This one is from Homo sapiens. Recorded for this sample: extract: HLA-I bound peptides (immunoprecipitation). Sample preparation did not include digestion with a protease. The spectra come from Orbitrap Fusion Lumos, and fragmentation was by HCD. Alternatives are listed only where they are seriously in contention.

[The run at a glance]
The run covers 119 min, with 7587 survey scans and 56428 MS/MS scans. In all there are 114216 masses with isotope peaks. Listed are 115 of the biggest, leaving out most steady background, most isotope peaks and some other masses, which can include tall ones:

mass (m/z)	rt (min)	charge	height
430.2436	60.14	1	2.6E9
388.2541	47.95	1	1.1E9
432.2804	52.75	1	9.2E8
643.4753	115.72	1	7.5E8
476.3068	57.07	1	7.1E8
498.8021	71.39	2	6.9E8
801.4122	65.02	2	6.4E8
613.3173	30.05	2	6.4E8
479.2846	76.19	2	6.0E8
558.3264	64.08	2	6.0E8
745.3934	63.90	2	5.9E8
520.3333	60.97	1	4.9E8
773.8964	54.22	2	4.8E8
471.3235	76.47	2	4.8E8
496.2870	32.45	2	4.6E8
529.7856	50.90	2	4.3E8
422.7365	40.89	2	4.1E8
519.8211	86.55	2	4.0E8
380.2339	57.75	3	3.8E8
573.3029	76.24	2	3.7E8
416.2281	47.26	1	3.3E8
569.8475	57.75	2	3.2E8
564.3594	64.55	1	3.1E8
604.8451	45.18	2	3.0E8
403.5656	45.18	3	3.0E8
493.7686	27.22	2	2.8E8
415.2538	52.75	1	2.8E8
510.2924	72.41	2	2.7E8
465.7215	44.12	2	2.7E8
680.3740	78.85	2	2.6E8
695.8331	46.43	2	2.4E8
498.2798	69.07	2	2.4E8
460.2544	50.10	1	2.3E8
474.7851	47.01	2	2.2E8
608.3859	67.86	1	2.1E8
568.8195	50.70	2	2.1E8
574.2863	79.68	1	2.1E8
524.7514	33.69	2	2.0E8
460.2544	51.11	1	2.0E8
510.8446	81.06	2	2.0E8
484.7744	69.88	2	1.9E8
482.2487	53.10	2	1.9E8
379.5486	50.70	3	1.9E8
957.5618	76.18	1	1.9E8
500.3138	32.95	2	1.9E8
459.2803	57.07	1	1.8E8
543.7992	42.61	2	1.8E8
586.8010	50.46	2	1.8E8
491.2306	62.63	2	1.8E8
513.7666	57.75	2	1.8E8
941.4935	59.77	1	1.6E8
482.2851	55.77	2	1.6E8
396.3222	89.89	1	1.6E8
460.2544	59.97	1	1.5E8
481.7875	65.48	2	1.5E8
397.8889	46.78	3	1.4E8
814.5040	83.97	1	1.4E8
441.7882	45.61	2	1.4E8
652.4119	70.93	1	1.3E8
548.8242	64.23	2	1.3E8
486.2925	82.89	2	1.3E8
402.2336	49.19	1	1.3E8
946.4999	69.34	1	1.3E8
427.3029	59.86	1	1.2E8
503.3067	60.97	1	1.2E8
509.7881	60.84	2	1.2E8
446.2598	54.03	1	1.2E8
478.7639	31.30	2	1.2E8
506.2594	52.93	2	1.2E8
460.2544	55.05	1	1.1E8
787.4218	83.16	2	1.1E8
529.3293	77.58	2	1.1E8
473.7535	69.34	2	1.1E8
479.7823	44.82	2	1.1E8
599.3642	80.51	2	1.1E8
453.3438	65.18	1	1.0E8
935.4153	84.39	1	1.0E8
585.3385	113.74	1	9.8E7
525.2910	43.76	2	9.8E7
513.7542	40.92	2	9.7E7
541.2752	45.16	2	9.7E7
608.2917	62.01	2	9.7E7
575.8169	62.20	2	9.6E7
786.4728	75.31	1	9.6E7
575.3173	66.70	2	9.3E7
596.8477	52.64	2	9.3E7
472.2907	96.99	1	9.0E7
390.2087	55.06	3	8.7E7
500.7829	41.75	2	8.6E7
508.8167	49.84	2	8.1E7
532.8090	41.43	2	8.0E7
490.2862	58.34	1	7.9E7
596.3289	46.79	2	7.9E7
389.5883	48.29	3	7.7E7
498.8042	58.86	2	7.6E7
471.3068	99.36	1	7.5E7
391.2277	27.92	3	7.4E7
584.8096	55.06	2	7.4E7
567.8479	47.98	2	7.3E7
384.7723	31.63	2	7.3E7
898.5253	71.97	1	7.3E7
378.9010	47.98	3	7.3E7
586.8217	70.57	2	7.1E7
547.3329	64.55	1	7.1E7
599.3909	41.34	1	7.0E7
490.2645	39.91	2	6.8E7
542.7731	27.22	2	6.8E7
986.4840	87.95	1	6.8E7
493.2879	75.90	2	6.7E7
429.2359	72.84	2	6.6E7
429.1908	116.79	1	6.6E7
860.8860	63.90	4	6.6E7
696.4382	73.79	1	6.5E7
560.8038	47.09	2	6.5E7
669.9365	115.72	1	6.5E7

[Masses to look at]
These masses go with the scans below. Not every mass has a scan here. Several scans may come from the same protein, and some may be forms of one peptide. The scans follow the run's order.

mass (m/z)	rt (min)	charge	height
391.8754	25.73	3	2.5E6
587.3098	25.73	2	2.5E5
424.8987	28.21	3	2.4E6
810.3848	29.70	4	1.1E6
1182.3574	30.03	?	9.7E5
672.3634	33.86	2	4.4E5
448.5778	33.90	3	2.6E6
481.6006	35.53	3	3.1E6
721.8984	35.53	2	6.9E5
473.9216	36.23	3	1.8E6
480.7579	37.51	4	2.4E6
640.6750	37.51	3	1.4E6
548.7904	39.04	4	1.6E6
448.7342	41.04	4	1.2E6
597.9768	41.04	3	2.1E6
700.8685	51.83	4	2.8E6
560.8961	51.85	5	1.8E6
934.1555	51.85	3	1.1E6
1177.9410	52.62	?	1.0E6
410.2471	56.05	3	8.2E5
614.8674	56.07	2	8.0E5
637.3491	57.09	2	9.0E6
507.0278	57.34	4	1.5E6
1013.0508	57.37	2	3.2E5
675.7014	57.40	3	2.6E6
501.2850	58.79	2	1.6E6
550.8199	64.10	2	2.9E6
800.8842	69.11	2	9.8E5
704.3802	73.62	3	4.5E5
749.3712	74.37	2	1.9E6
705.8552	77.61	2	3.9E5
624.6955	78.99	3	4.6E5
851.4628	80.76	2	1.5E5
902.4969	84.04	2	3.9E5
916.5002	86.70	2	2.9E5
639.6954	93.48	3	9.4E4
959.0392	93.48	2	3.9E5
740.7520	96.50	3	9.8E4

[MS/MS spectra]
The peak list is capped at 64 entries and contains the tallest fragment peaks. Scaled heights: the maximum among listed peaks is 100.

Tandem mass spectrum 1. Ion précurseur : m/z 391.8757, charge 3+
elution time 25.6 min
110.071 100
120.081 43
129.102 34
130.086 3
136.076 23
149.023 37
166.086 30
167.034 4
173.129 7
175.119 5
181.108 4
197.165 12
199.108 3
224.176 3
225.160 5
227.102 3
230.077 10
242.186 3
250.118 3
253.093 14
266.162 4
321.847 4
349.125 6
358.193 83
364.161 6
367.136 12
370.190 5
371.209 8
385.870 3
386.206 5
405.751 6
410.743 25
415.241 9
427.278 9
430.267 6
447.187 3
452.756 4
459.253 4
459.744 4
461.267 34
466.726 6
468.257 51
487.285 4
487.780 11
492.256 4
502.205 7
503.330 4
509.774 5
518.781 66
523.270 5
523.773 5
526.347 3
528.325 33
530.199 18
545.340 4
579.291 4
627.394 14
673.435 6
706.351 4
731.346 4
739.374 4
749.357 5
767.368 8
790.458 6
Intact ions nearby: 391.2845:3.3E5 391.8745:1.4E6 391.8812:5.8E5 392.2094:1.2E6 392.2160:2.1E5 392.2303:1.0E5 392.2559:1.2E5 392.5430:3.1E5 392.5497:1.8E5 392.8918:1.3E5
Hits: {"HDNYVIRRT": "firm"}
Ions assigned: 110.071 imm(H); 136.076 imm(Y); 230.077 DN internal; 253.093 b2; 349.125 b3-H2O; 367.136 b3; 385.870 precursor-H2O+++; 415.241 y3-NH3; 452.756 y7-NH3++; 461.267 y7++; 502.205 a4; 509.774 y8-H2O++; 518.781 y8++; 528.325 y4-NH3; 530.199 b4; 627.394 y5-NH3; 790.458 y6-NH3

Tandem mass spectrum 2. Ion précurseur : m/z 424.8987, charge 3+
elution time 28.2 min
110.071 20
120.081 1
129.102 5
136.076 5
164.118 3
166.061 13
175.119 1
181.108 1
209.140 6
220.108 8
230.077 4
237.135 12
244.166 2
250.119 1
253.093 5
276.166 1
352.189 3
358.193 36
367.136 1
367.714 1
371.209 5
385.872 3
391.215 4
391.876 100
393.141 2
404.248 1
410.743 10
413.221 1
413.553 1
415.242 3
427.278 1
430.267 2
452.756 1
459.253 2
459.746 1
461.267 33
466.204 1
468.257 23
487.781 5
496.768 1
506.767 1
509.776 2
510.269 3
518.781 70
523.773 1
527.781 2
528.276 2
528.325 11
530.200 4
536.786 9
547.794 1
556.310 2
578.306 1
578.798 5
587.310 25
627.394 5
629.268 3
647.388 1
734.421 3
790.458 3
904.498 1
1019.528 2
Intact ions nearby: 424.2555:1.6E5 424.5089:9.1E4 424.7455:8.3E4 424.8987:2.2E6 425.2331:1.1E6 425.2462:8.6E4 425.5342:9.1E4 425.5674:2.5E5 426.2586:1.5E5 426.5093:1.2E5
Compared with scan 1, this peptide measures about 99.07 Da heavier. Shared peaks include scan 1's y7++ and y8++. Shifted by that mass: scan 1's b3 to 466.204 (b4 here), b4 to 629.268 (b5 here).
Hits: {"VHDNYVIRRT": "firm"}
Ions assigned: 110.071 imm(H); 136.076 imm(Y); 209.140 a2; 230.077 DN internal; 237.135 b2; 253.093 HD internal; 276.166 y2; 367.136 HDN internal; 391.876 y9+++; 393.141 DNY internal; 404.248 y6++; 415.242 y3-NH3; 452.756 y7-NH3++; 461.267 y7++; 466.204 b4; 509.776 y8-H2O++; 510.269 y8-NH3++; 518.781 y8++; 528.325 y4-NH3; 530.200 HDNY internal; 578.306 y9-H2O++; 578.798 y9-NH3++; 587.310 y9++; 627.394 y5-NH3; 629.268 b5; 790.458 y6-NH3; 904.498 y7-NH3; 1019.528 y8-NH3

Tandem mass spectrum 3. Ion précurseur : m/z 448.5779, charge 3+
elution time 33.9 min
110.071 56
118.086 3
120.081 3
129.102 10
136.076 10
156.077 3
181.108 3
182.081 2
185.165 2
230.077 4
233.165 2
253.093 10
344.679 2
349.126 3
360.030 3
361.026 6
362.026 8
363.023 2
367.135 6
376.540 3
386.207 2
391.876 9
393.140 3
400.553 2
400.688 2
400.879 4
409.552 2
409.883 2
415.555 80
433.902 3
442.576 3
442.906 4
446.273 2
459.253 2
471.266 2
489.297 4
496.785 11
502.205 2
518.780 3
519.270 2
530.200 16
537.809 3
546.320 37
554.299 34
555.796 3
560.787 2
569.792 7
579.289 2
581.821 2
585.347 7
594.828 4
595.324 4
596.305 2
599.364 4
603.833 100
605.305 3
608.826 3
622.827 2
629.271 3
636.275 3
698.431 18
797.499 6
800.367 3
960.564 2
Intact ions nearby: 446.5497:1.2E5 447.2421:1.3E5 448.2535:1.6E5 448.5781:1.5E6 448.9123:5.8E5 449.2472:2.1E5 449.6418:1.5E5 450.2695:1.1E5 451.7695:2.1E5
Compared with scan 1, the neutral mass is about 170.11 Da heavier. The peaks in common include scan 1's b2, b3 and b4. Moved by the same mass, divided by the ion's charge: that scan's y7++ to 546.320 (y9++ here), y8++ to 603.833 (y10++ here).
Hits: {"HDNYVIRRTAV": "firm"}
Ions assigned: 110.071 imm(H); 118.086 y1; 136.076 imm(Y); 230.077 DN internal; 253.093 b2; 349.126 b3-H2O; 367.135 b3; 393.140 DNY internal; 442.576 precursor-H2O+++; 442.906 precursor-NH3+++; 446.273 y4; 489.297 y8++; 502.205 a4; 518.780 b8-H2O++; 519.270 b8-NH3++; 530.200 b4; 537.809 y9-NH3++; 546.320 y9++; 569.792 b9-NH3++; 585.347 y5-NH3; 594.828 y10-H2O++; 595.324 y10-NH3++; 603.833 y10++; 605.305 b10-NH3++; 629.271 b5; 698.431 y6-NH3; 797.499 y7-NH3; 960.564 y8-NH3

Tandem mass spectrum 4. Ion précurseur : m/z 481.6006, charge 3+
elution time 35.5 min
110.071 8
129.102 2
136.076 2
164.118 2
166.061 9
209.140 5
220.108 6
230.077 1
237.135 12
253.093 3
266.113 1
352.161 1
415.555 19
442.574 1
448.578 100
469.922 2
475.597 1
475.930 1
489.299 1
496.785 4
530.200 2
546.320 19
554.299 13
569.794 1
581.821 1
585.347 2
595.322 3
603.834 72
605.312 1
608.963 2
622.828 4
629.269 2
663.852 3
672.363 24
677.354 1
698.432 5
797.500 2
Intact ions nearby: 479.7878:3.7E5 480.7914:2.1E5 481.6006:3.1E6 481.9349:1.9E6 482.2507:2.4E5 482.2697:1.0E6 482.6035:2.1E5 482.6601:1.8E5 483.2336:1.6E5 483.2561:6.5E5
Compared with scan 3, this peptide measures about 99.07 Da heavier. Recurring here: scan 3's y8++, y9++ and y10++. Shifted by that mass: scan 3's b2 to 352.161 (b3 here), b4 to 629.269 (b5 here).
Hits: {"VHDNYVIRRTAV": "good"}
Ions assigned: 110.071 imm(H); 136.076 imm(Y); 209.140 a2; 230.077 DN internal; 237.135 b2; 253.093 HD internal; 352.161 b3; 448.578 y11+++; 475.597 precursor-H2O+++; 475.930 precursor-NH3+++; 489.299 y8++; 530.200 HDNY internal; 546.320 y9++; 585.347 y5-NH3; 595.322 y10-NH3++; 603.834 y10++; 629.269 b5; 663.852 y11-NH3++; 672.363 y11++; 698.432 y6-NH3; 797.500 y7-NH3

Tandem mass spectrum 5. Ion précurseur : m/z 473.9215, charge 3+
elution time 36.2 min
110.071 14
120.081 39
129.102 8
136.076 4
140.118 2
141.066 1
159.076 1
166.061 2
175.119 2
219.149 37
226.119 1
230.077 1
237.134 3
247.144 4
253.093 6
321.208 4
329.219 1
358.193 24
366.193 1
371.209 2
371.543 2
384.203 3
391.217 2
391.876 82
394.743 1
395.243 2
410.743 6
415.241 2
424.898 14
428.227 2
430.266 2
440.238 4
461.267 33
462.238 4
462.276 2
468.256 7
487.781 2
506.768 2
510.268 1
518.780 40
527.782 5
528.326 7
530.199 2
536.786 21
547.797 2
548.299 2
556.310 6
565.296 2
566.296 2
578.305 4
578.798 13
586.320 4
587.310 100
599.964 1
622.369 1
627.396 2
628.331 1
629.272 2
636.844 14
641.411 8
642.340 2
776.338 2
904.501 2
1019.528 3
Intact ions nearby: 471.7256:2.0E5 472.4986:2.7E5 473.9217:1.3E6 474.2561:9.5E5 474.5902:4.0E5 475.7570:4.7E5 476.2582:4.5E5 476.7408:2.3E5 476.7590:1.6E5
Compared with scan 2, this peptide measures about 147.07 Da heavier. Recurring here: scan 2's y7++, y8++, y9++ and y9+++. Shifted by that mass: that scan's b2 to 384.203 (b3 here), b5 to 776.338 (b6 here).
Hits: {"FVHDNYVIRRT": "firm"}
Ions assigned: 110.071 imm(H); 120.081 imm(F); 136.076 imm(Y); 219.149 a2; 230.077 DN internal; 237.134 VH internal; 247.144 b2; 253.093 HD internal; 366.193 b3-H2O; 384.203 b3; 391.876 y9+++; 395.243 y6-H2O++; 415.241 y3-NH3; 424.898 y10+++; 461.267 y7++; 510.268 y8-NH3++; 518.780 y8++; 528.326 y4-NH3; 530.199 HDNY internal; 578.305 y9-H2O++; 578.798 y9-NH3++; 587.310 y9++; 627.396 y5-NH3; 628.331 y10-NH3++; 636.844 y10++; 642.340 b10-NH3++; 776.338 b6; 904.501 y7-NH3; 1019.528 y8-NH3

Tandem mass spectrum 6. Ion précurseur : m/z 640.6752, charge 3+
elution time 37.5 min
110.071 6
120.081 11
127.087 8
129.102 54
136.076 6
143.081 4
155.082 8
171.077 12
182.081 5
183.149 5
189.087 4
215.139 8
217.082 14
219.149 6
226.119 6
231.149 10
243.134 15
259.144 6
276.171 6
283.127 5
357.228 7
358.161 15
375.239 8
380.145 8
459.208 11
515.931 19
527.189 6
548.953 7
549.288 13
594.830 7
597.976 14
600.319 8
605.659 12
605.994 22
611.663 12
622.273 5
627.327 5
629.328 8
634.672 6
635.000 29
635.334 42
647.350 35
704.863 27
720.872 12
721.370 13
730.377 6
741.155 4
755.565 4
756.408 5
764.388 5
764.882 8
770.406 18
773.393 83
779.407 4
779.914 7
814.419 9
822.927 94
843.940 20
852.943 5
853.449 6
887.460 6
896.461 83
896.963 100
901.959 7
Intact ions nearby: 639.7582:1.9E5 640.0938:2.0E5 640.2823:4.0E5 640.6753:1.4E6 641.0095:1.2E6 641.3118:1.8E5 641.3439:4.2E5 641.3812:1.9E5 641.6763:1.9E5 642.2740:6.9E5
Hits: {"KFVHDNYVIRRTAVDS": "good"}
Ions assigned: 110.071 imm(H); 120.081 imm(F); 136.076 imm(Y); 259.144 b2-NH3; 276.171 b2; 357.228 b3-H2O; 375.239 b3; 515.931 y13+++; 548.953 y14+++; 597.976 y15+++; 627.327 b5; 634.672 precursor-H2O+++; 635.000 precursor-NH3+++; 635.334 precursor-NH3+++ isotope; 647.350 y11++; 704.863 y12++; 764.388 y13-H2O++; 764.882 y13-NH3++; 773.393 y13++; 814.419 y14-NH3++; 822.927 y14++; 887.460 y15-H2O++; 896.461 y15++; 896.963 y15++ isotope

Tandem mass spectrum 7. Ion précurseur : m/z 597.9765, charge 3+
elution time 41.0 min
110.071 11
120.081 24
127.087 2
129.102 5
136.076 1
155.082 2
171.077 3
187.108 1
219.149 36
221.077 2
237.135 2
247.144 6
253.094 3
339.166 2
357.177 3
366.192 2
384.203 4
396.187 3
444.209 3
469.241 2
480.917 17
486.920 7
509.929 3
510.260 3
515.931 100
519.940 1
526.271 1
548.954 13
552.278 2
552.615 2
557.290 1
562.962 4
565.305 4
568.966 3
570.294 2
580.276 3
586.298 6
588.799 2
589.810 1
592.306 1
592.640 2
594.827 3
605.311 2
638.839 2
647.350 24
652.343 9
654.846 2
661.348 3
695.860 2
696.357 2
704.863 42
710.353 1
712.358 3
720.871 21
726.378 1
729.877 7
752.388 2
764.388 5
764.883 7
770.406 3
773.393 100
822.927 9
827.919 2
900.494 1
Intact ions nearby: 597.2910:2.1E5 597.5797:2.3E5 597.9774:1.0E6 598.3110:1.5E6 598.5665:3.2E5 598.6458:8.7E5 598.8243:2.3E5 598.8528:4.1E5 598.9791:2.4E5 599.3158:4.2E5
Against scan 6, the neutral mass is about 128.10 Da lighter. Shared peaks include scan 6's y11++, y12++, y13++, y13+++, y14++ and y14+++. Moved by the same mass: that scan's b3 to 247.144 (b2 here).
Hits: {"FVHDNYVIRRTAVDS": "good"}
Ions assigned: 110.071 imm(H); 120.081 imm(F); 136.076 imm(Y); 219.149 a2; 221.077 y2; 237.135 VH internal; 247.144 b2; 253.094 HD internal; 366.192 b3-H2O; 384.203 b3; 515.931 y13+++; 548.954 y14+++; 592.306 precursor-NH3+++; 592.640 precursor-NH3+++ isotope; 638.839 y11-NH3++; 647.350 y11++; 695.860 y12-H2O++; 696.357 y12-NH3++; 704.863 y12++; 764.388 y13-H2O++; 764.883 y13-NH3++; 773.393 y13++; 822.927 y14++; 900.494 y8-NH3

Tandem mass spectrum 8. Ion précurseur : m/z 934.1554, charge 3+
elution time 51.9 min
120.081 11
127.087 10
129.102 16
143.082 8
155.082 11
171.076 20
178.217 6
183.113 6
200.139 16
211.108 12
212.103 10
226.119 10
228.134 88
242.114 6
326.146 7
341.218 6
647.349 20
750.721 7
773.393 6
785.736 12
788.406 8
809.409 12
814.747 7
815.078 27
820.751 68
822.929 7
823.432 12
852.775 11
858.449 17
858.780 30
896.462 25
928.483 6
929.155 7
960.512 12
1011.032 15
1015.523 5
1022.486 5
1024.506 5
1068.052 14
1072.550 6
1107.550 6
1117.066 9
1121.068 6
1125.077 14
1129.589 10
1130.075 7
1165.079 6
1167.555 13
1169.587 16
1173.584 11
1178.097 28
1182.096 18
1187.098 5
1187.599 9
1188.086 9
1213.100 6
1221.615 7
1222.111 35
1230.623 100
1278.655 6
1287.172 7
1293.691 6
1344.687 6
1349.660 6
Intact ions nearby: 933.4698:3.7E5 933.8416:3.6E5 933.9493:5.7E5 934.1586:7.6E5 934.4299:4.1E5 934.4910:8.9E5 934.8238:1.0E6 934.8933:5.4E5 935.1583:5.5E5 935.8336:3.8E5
Compared with scan 6, the neutral mass is about 880.44 Da heavier. The peaks in common include that scan's y11++, y13++, y14++ and y15++.
Hits: {"INLPNNNTKFVHDNYVIRRTAVDS": "good"}
Ions assigned: 120.081 imm(F); 200.139 a2; 211.108 b2-NH3; 212.103 PN internal; 228.134 b2; 326.146 PNN internal; 341.218 b3; 647.349 y11++; 773.393 y13++; 820.751 y21+++; 822.929 y14++; 823.432 y14++ isotope; 858.449 y22+++; 858.780 y22+++ isotope; 896.462 y15++; 928.483 precursor-NH3+++; 960.512 y16++; 1011.032 y17++; 1068.052 y18++; 1125.077 y19++; 1173.584 y20-NH3++; 1182.096 y20++; 1221.615 y21-H2O++; 1222.111 y21-NH3++; 1230.623 y21++; 1278.655 y22-NH3++; 1287.172 y22++; 1293.691 y11

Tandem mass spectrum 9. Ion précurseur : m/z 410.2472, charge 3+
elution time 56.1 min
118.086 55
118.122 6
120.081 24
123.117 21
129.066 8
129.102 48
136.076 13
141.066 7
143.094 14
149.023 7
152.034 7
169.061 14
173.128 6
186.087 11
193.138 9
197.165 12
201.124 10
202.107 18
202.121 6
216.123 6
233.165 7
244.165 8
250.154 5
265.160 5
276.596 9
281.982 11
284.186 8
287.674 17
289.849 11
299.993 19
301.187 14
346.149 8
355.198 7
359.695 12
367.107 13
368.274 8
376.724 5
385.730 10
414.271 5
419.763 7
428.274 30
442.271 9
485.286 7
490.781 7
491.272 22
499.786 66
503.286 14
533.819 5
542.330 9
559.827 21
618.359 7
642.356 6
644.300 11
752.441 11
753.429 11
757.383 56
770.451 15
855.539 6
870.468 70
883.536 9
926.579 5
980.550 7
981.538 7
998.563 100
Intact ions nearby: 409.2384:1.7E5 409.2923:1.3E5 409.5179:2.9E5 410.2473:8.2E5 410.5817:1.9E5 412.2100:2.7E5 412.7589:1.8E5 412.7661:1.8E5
Hits: {"KLIRDGSIDLV": "good"}
Ions assigned: 118.086 y1; 376.724 b7-H2O++; 385.730 b7++; 442.271 b8++; 490.781 b9-H2O++; 491.272 b9-NH3++; 499.786 b9++; 752.441 b7-H2O; 753.429 b7-NH3; 770.451 b7; 855.539 a8; 883.536 b8; 980.550 b9-H2O; 981.538 b9-NH3; 998.563 b9

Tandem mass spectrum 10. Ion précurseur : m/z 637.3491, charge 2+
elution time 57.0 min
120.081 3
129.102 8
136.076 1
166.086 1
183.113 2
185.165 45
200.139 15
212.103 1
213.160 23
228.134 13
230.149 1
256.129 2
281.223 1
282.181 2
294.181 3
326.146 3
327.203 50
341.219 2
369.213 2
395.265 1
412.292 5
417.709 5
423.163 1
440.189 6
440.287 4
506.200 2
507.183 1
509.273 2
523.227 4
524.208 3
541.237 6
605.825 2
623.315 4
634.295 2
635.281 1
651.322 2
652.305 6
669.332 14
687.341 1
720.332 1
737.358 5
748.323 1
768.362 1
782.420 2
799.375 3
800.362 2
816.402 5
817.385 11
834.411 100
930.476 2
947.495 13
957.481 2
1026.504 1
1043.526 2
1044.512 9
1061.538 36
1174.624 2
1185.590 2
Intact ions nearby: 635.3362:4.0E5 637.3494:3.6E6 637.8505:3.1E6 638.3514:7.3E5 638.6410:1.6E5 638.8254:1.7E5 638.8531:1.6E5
Hits: {"VINLPNNNTKF": "firm"}
Ions assigned: 120.081 imm(F); 166.086 y1; 185.165 a2; 200.139 IN-CO internal; 212.103 PN internal; 213.160 b2; 228.134 IN internal; 230.149 TK internal; 294.181 y2; 326.146 PNN internal; 327.203 b3; 341.219 INL internal; 412.292 a4; 417.709 y7++; 440.189 PNNN internal; 440.287 b4; 509.273 y4; 541.237 PNNNT internal; 623.315 y5; 669.332 PNNNTK internal; 720.332 y6-NH3; 737.358 y6; 816.402 y7-H2O; 817.385 y7-NH3; 834.411 y7; 930.476 y8-NH3; 947.495 y8; 1043.526 y9-H2O; 1044.512 y9-NH3; 1061.538 y9; 1174.624 y10

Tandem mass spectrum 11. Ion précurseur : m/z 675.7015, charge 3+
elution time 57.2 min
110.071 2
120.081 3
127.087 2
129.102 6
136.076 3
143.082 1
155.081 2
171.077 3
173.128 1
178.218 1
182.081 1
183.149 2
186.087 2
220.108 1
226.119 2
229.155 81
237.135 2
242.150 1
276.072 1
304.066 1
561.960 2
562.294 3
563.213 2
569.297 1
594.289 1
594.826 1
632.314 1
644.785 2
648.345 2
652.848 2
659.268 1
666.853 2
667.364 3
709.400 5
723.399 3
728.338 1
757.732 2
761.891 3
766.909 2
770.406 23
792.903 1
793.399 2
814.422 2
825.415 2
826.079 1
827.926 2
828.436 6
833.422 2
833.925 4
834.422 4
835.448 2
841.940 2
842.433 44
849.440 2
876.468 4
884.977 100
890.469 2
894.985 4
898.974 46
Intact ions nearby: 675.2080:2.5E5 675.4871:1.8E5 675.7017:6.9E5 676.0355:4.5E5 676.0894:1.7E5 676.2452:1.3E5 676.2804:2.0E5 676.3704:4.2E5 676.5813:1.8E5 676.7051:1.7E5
Hits: {"VHDNYVIRRTAVDSGIPL": "good"}
Ions assigned: 110.071 imm(H); 136.076 imm(Y); 229.155 y2; 237.135 b2; 728.338 b6; 761.891 b13-NH3++; 770.406 b13++; 833.422 b15-H2O++; 833.925 b15-NH3++; 834.422 b15-NH3++ isotope; 842.433 b15++; 890.469 b16-NH3++; 894.985 y16++; 898.974 b16++

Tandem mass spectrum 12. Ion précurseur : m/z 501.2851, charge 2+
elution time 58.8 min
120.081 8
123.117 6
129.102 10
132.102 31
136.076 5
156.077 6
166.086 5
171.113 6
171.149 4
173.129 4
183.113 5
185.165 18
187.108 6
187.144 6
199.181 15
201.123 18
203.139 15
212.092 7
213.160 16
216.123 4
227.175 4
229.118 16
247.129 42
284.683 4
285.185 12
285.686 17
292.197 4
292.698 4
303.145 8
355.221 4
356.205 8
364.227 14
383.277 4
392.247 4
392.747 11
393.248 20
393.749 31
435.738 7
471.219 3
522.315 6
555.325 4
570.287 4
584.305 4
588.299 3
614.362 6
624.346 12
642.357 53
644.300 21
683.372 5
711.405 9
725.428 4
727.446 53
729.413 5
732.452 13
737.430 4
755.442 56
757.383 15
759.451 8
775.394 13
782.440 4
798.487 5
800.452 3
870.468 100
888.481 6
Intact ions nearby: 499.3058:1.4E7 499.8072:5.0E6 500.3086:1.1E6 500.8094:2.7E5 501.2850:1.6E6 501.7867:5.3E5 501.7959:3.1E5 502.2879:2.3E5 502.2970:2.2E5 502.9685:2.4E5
Hits: {"LIRDGSIDL": "firm"}
Ions assigned: 132.102 y1; 173.129 SI-CO internal; 183.113 SI-H2O internal; 199.181 a2; 201.123 SI internal; 227.175 b2; 229.118 y2-H2O; 247.129 y2; 383.277 b3; 435.738 b8++; 555.325 b5; 614.362 a6; 624.346 b6-H2O; 642.357 b6; 727.446 a7; 737.430 b7-H2O; 755.442 b7; 757.383 y7-H2O; 775.394 y7; 870.468 b8; 888.481 y8

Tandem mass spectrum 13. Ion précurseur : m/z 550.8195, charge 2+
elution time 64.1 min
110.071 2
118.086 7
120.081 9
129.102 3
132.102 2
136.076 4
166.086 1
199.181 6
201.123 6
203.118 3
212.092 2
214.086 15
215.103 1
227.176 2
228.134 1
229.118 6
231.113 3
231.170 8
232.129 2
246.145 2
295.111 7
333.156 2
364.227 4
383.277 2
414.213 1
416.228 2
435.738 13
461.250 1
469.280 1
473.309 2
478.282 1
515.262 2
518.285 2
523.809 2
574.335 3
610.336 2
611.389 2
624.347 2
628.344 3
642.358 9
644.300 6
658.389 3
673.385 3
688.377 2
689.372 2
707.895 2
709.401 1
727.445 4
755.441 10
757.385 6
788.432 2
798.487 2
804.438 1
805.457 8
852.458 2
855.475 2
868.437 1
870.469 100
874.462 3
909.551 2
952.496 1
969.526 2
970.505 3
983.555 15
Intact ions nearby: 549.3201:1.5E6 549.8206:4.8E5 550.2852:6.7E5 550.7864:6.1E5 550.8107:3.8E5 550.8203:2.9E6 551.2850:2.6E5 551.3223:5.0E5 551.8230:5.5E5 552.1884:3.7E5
Relative to scan 12, this peptide measures about 99.07 Da heavier. Shared peaks include scan 12's b2, b3, b6, b7, b8 and b8++. Shifted by that mass: that scan's y1 to 231.170 (y2 here), y7 to 874.462 (y8 here).
Hits: {"LIRDGSIDLV": "firm"}
Ions assigned: 118.086 y1; 199.181 a2; 201.123 SI internal; 227.176 b2; 229.118 ID internal; 231.170 y2; 383.277 b3; 435.738 b8++; 624.347 b6-H2O; 642.358 b6; 727.445 a7; 755.441 b7; 852.458 b8-H2O; 870.469 b8; 874.462 y8; 983.555 b9

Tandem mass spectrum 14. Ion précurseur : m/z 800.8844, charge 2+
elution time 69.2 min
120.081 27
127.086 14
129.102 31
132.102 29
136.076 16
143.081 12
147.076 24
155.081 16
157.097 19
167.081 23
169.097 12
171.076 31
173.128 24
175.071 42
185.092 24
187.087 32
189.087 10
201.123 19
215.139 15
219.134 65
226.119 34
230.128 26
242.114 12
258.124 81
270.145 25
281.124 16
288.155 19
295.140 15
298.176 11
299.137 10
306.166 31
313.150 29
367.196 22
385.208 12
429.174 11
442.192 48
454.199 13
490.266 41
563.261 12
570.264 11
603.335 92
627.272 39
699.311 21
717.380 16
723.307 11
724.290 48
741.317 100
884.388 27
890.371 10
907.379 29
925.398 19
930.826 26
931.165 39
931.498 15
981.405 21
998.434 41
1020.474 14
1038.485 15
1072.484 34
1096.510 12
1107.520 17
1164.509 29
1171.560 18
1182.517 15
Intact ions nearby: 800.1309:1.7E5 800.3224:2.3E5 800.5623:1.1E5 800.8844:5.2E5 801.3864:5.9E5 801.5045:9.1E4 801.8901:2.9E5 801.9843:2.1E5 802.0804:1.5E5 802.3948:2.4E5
Hits: {"AWPSQEGQNPSLSSI": "firm"}
Ions assigned: 132.102 y1; 201.123 y2-H2O; 219.134 y2; 230.128 a2; 258.124 b2; 281.124 NPS-H2O internal; 288.155 y3-H2O; 295.140 PSQ-H2O internal; 298.176 PSL internal; 299.137 NPS internal; 306.166 y3; 313.150 PSQ internal; 385.208 PSLS internal; 429.174 EGQN internal; 442.192 PSQE internal; 570.264 b5; 603.335 y6; 627.272 PSQEGQ internal; 699.311 b6; 717.380 y7; 884.388 b8; 981.405 b9-NH3; 998.434 b9; 1164.509 b11-H2O; 1182.517 b11

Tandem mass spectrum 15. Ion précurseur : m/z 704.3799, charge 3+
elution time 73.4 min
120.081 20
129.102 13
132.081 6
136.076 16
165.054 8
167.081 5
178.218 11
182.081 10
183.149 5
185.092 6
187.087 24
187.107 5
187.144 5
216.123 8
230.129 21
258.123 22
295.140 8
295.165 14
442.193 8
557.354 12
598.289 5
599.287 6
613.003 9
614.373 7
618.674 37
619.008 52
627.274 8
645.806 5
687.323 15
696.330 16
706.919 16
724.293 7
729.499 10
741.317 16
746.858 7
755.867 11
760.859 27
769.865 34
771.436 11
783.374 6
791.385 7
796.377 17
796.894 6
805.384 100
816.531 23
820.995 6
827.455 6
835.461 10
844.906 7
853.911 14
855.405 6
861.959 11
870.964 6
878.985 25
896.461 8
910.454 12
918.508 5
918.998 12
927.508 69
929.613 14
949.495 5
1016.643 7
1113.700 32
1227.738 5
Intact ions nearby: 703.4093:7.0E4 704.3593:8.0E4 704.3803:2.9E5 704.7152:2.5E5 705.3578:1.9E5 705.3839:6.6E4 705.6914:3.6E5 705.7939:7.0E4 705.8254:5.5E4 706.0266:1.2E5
Relative to scan 14, the neutral mass is about 510.36 Da heavier. The peaks in common include that scan's b2. Moved by the same mass: scan 14's y2 to 729.499 (y6 here), y3 to 816.531 (y7 here), y6 to 1113.700 (y10 here), y7 to 1227.738 (y11 here).
Hits: {"AWPSQEGQNPSLSSIRKLI": "firm"}
Ions assigned: 187.144 y3++; 230.129 a2; 258.123 b2; 442.193 PSQE internal; 557.354 y10++; 614.373 y11++; 618.674 y17+++; 619.008 y17+++ isotope; 627.274 PSQEGQ internal; 706.919 y13++; 729.499 y6; 771.436 y14++; 816.531 y7; 835.461 y15++; 878.985 y16++; 918.508 y17-H2O++; 918.998 y17-NH3++; 927.508 y17++; 929.613 y8; 1016.643 y9; 1113.700 y10; 1227.738 y11

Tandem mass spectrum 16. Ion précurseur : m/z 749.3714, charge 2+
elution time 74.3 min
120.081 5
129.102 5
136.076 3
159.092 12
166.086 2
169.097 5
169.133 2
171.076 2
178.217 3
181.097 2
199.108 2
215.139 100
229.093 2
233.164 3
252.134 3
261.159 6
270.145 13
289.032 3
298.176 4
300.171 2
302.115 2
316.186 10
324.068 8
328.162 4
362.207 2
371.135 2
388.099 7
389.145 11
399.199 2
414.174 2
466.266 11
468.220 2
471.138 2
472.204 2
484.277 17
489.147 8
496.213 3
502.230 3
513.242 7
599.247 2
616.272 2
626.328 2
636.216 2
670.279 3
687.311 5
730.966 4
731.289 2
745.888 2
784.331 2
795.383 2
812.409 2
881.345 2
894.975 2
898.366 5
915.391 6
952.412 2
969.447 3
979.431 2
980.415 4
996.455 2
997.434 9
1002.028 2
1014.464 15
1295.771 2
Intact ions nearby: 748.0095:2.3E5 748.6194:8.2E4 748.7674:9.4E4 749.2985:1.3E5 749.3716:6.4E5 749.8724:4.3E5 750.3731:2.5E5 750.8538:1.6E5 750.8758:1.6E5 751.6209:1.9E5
Hits: {"SDWLNANNVPATPV": "firm"}
Ions assigned: 159.092 imm(W); 169.097 PA internal; 181.097 TP-H2O internal; 199.108 TP internal; 215.139 y2; 229.093 NN internal; 252.134 PAT-H2O internal; 270.145 PAT internal; 298.176 y3-H2O; 300.171 WL internal; 302.115 DW internal; 316.186 y3; 328.162 NNV internal; 371.135 b3-H2O; 389.145 b3; 399.199 ANNV internal; 414.174 NANN internal; 466.266 y5-H2O; 484.277 y5; 502.230 b4; 599.247 b5-NH3; 616.272 b5; 670.279 b6-NH3; 687.311 b6; 784.331 b7-NH3; 898.366 b8-NH3; 915.391 b8; 996.455 b9-H2O; 997.434 b9-NH3; 1014.464 b9

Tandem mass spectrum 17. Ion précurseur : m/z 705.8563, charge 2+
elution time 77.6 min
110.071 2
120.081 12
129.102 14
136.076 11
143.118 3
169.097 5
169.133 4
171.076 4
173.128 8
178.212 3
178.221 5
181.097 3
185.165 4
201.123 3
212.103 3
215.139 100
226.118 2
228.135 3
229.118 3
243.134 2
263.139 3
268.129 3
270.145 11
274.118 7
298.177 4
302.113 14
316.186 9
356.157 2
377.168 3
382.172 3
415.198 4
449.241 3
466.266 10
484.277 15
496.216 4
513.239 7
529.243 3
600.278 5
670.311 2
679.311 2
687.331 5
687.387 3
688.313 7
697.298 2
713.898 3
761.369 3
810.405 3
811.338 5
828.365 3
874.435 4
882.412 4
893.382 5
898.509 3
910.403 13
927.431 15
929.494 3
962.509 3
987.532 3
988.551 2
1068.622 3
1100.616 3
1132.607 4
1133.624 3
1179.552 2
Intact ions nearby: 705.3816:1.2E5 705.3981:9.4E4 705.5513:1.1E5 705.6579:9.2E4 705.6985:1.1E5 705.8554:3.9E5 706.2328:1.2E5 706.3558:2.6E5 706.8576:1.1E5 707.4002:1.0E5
Relative to scan 16, this peptide measures about 87.03 Da lighter. The peaks in common include that scan's y2, y3 and y5. Shifted by that mass: scan 16's b3 to 302.113 (b2 here), b4 to 415.198 (b3 here), b5 to 529.243 (b4 here), b6 to 600.278 (b5 here), b8 to 828.365 (b7 here).
Hits: {"DWLNANNVPATPV": "firm"}
Ions assigned: 169.097 PA internal; 215.139 y2; 228.135 LN internal; 270.145 PAT internal; 274.118 a2; 298.177 y3-H2O; 302.113 b2; 316.186 y3; 415.198 b3; 466.266 y5-H2O; 484.277 y5; 529.243 b4; 600.278 b5; 697.298 b6-NH3; 811.338 b7-NH3; 828.365 b7; 910.403 b8-NH3; 927.431 b8; 1179.552 b11-NH3

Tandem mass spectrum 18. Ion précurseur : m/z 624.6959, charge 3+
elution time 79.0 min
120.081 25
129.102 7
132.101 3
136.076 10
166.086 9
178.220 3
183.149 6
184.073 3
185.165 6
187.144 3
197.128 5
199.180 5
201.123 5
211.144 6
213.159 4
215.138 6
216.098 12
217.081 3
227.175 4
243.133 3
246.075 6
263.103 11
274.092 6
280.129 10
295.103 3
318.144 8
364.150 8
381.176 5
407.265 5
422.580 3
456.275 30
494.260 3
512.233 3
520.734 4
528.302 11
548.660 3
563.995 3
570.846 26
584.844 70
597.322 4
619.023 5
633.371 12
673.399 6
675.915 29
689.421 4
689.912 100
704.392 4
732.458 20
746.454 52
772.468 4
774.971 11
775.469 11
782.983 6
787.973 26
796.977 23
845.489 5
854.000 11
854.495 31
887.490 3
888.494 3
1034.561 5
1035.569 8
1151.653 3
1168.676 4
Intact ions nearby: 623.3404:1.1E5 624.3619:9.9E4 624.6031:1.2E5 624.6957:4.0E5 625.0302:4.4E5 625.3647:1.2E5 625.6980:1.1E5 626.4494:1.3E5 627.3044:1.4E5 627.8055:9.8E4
Hits: {"VIRRTAVDSGIPLLTNF": "firm"}
Ions assigned: 120.081 imm(F); 166.086 y1; 183.149 IP-CO internal; 185.165 a2; 187.144 LT-CO internal; 197.128 LT-H2O internal; 199.180 LL-CO internal; 211.144 IP internal; 213.159 b2; 215.138 LT internal; 216.098 TN internal; 227.175 LL internal; 263.103 y2-NH3; 280.129 y2; 364.150 y3-NH3; 381.176 y3; 456.275 b8++; 494.260 y4; 528.302 b10++; 584.844 b11++; 619.023 precursor-NH3+++; 633.371 b12++; 689.912 b13++; 704.392 y6; 746.454 b14++; 787.973 b15-H2O++; 796.977 b15++; 845.489 b16-NH3++; 854.000 b16++; 1151.653 b11-NH3; 1168.676 b11

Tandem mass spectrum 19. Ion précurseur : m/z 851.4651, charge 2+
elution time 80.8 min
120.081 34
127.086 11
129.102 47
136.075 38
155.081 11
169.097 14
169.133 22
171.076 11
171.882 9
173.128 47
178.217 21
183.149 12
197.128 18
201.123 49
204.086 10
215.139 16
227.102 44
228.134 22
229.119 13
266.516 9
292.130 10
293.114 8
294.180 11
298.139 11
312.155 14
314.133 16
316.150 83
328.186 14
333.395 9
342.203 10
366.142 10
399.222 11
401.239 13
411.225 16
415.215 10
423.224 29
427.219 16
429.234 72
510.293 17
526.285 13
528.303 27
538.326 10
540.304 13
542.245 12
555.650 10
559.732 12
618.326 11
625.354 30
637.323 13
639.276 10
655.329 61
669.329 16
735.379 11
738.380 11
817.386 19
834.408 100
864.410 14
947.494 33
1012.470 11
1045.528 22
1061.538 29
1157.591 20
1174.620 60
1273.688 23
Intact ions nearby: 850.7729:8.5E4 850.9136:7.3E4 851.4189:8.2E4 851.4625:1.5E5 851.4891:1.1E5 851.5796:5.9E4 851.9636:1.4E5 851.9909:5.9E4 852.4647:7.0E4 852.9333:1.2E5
Against scan 10, the neutral mass is about 428.23 Da heavier. Recurring here: that scan's y2, y7, y8, y9 and y10.
Hits: {"SIDLVINLPNNNTKF": "firm"}
Ions assigned: 120.081 imm(F); 173.128 a2; 201.123 b2; 228.134 IN internal; 229.119 ID internal; 294.180 y2; 298.139 b3-H2O; 316.150 b3; 328.186 DLV internal; 342.203 IDL internal; 401.239 a4; 411.225 b4-H2O; 429.234 b4; 510.293 b5-H2O; 528.303 b5; 669.329 PNNNTK internal; 817.386 y7-NH3; 834.408 y7; 947.494 y8; 1061.538 y9; 1157.591 y10-NH3; 1174.620 y10; 1273.688 y11

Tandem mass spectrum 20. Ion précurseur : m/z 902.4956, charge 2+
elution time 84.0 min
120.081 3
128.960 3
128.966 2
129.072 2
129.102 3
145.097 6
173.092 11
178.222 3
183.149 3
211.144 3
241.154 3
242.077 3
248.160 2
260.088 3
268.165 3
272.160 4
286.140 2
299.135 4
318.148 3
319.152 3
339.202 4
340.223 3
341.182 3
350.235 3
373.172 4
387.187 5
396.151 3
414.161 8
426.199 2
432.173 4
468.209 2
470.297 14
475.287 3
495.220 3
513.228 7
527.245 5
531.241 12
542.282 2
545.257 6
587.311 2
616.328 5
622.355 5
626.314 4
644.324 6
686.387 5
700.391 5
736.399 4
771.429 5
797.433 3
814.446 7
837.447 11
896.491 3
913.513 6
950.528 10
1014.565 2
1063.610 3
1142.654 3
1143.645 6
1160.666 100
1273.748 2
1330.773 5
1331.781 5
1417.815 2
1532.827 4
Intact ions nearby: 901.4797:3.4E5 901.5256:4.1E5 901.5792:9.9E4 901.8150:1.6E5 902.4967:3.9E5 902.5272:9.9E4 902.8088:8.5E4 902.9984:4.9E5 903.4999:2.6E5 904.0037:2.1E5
Hits: {"TAVDSGIPLLTNFQVTK": "firm"}
Ions assigned: 120.081 imm(F); 129.102 y1-H2O; 145.097 a2; 173.092 b2; 183.149 IP-CO internal; 211.144 IP internal; 242.077 DSG-H2O internal; 248.160 y2; 260.088 DSG internal; 268.165 GIP internal; 272.160 b3; 286.140 AVD internal; 373.172 AVDS internal; 387.187 b4; 475.287 y4; 513.228 b6-H2O; 531.241 b6; 616.328 a7; 622.355 y5; 626.314 b7-H2O; 644.324 b7; 686.387 PLLTNF internal; 736.399 y6; 837.447 y7; 950.528 y8; 1063.610 y9; 1142.654 y10-H2O; 1143.645 y10-NH3; 1160.666 y10; 1273.748 y11; 1330.773 y12; 1331.781 y12 isotope; 1417.815 y13; 1532.827 y14

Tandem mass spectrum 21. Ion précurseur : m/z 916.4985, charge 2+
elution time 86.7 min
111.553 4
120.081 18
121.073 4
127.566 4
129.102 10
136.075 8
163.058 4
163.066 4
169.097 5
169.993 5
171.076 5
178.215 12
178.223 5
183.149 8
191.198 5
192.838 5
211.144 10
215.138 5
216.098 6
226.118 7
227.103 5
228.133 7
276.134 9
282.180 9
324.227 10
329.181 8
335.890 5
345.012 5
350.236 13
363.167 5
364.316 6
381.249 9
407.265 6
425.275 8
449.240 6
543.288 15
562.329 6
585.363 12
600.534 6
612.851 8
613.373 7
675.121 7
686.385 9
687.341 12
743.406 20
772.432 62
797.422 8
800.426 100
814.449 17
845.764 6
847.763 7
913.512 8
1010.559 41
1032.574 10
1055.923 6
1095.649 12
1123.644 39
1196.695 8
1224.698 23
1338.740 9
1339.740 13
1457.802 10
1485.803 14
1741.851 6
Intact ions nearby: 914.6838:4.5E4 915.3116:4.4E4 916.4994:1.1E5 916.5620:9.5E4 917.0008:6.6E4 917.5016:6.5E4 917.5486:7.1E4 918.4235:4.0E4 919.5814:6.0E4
Hits: {"RTAVDSGIPLLTNFQVT": "firm"}
Ions assigned: 120.081 imm(F); 183.149 IP-CO internal; 211.144 IP internal; 215.138 LT internal; 216.098 TN internal; 228.133 QV internal; 276.134 FQ internal; 324.227 IPL internal; 329.181 y3-H2O; 363.167 TNF internal; 381.249 GIPL internal; 425.275 PLLT internal; 449.240 b9++; 543.288 b5; 562.329 b11++; 612.851 b12++; 686.385 PLLTNF internal; 687.341 b7; 743.406 b14++; 772.432 a8; 800.426 b8; 1010.559 b10; 1032.574 y9; 1095.649 a11; 1123.644 b11; 1196.695 a12; 1224.698 b12; 1338.740 b13; 1339.740 b13 isotope; 1457.802 a14; 1485.803 b14

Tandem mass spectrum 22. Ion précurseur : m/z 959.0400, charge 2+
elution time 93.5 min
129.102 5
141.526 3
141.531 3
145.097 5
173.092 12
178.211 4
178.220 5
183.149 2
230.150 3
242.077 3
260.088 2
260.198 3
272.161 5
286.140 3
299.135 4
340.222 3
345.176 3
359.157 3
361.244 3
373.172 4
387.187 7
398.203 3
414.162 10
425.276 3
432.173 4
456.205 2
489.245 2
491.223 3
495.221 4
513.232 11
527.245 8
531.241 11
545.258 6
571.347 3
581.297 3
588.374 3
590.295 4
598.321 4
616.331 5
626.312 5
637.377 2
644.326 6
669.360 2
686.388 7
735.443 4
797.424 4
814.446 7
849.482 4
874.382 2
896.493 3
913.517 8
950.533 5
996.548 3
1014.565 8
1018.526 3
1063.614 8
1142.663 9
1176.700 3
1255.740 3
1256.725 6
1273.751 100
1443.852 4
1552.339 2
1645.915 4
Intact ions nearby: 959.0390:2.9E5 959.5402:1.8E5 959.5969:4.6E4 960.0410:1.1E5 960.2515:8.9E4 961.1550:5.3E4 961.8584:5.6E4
Compared with scan 20, the neutral mass is about 113.09 Da heavier. Recurring here: scan 20's b2, b3, b4, b6 and b7. Moved by the same mass: scan 20's y2 to 361.244 (y3 here), y4 to 588.374 (y5 here), y5 to 735.443 (y6 here), y6 to 849.482 (y7 here), y7 to 950.533 (y8 here).
Hits: {"TAVDSGIPLLTNFQVTKL": "firm"}
Ions assigned: 145.097 a2; 173.092 b2; 230.150 TK internal; 242.077 DSG-H2O internal; 260.088 DSG internal; 260.198 y2; 272.161 b3; 286.140 AVD internal; 359.157 VDSG internal; 361.244 y3; 373.172 AVDS internal; 387.187 b4; 425.276 PLLT internal; 456.205 b5-H2O; 489.245 NFQV internal; 491.223 TNFQ internal; 513.232 b6-H2O; 531.241 b6; 571.347 y5-NH3; 588.374 y5; 616.331 a7; 626.312 b7-H2O; 637.377 y11++; 644.326 b7; 686.388 PLLTNF internal; 735.443 y6; 849.482 y7; 950.533 y8; 1063.614 y9; 1176.700 y10; 1255.740 y11-H2O; 1256.725 y11-NH3; 1273.751 y11; 1443.852 y13; 1645.915 y15

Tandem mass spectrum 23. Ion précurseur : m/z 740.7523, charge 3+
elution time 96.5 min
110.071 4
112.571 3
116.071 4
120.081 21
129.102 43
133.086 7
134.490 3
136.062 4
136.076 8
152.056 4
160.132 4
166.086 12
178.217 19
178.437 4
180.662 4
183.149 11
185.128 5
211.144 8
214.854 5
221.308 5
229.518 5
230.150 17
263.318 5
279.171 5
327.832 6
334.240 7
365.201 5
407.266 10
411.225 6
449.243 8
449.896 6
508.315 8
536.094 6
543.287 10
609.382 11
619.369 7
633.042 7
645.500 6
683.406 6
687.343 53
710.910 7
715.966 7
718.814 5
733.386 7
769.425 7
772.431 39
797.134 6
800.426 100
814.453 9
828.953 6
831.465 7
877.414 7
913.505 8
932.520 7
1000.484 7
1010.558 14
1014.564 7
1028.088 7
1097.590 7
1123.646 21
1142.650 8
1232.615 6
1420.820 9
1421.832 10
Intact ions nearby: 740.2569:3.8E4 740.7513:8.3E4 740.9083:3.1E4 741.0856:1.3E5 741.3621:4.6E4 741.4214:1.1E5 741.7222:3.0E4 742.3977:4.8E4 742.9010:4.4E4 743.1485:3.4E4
Against scan 21, this peptide measures about 388.25 Da heavier. Recurring here: scan 21's b5, b7, b8, b9++, b10 and b11. Shifted by that mass: that scan's y9 to 1420.820 (y12 here).
Hits: {"RTAVDSGIPLLTNFQVTKLF": "firm"}
Ions assigned: 120.081 imm(F); 166.086 y1; 183.149 IP-CO internal; 211.144 IP internal; 230.150 TK internal; 279.171 y2; 407.266 y3; 449.243 b9++; 508.315 y4; 543.287 b5; 687.343 b7; 710.910 y12++; 772.431 a8; 800.426 b8; 1010.558 b10; 1028.088 b19++; 1097.590 y9; 1123.646 b11; 1420.820 y12; 1421.832 y12 isotope

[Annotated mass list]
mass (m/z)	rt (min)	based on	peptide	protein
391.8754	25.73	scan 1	HDNYVIRRT	CPS1
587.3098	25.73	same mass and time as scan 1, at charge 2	HDNYVIRRT	CPS1
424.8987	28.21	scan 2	VHDNYVIRRT	CPS1
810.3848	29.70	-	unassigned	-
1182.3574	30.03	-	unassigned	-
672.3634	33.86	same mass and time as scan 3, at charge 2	HDNYVIRRTAV	CPS1
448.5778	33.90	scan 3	HDNYVIRRTAV	CPS1
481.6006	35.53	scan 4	VHDNYVIRRTAV	CPS1
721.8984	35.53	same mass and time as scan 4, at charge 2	VHDNYVIRRTAV	CPS1
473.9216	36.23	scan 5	FVHDNYVIRRT	CPS1
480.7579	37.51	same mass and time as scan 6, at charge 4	KFVHDNYVIRRTAVDS	CPS1
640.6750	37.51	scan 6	KFVHDNYVIRRTAVDS	CPS1
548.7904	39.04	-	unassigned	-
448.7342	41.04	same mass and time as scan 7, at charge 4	FVHDNYVIRRTAVDS	CPS1
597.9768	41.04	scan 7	FVHDNYVIRRTAVDS	CPS1
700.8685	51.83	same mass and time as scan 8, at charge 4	INLPNNNTKFVHDNYVIRRTAVDS	CPS1
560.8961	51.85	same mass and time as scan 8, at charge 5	INLPNNNTKFVHDNYVIRRTAVDS	CPS1
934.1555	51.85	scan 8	INLPNNNTKFVHDNYVIRRTAVDS	CPS1
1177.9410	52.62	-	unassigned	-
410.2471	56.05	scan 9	KLIRDGSIDLV	CPS1
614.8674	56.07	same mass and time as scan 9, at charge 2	KLIRDGSIDLV	CPS1
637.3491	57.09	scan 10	VINLPNNNTKF	CPS1
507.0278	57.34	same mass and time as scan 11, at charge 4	VHDNYVIRRTAVDSGIPL	CPS1
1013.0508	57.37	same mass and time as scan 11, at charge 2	VHDNYVIRRTAVDSGIPL	CPS1
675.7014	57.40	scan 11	VHDNYVIRRTAVDSGIPL	CPS1
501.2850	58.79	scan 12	LIRDGSIDL	CPS1
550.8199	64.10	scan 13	LIRDGSIDLV	CPS1
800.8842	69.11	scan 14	AWPSQEGQNPSLSSI	CPS1
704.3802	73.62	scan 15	AWPSQEGQNPSLSSIRKLI	CPS1
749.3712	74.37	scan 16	SDWLNANNVPATPV	CPS1
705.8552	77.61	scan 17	DWLNANNVPATPV	CPS1
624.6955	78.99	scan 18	VIRRTAVDSGIPLLTNF	CPS1
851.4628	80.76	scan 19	SIDLVINLPNNNTKF	CPS1
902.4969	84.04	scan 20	TAVDSGIPLLTNFQVTK	CPS1
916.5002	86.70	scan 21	RTAVDSGIPLLTNFQVT	CPS1
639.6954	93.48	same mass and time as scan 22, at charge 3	TAVDSGIPLLTNFQVTKL	CPS1
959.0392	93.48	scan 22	TAVDSGIPLLTNFQVTKL	CPS1
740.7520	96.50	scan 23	RTAVDSGIPLLTNFQVTKLF	CPS1

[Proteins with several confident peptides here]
- Scans 1, 2, 3, 4, 5, 6, 7, 8, 9, 10, 11, 12, 13, 14, 15, 16, 17, 18, 19, 20, 21, 22 and 23: 23 peptides of Carbamoyl-phosphate synthase [ammonia], mitochondrial (CPS1, P31327). These scans cover residues 1395-1473 of its 1500 residues.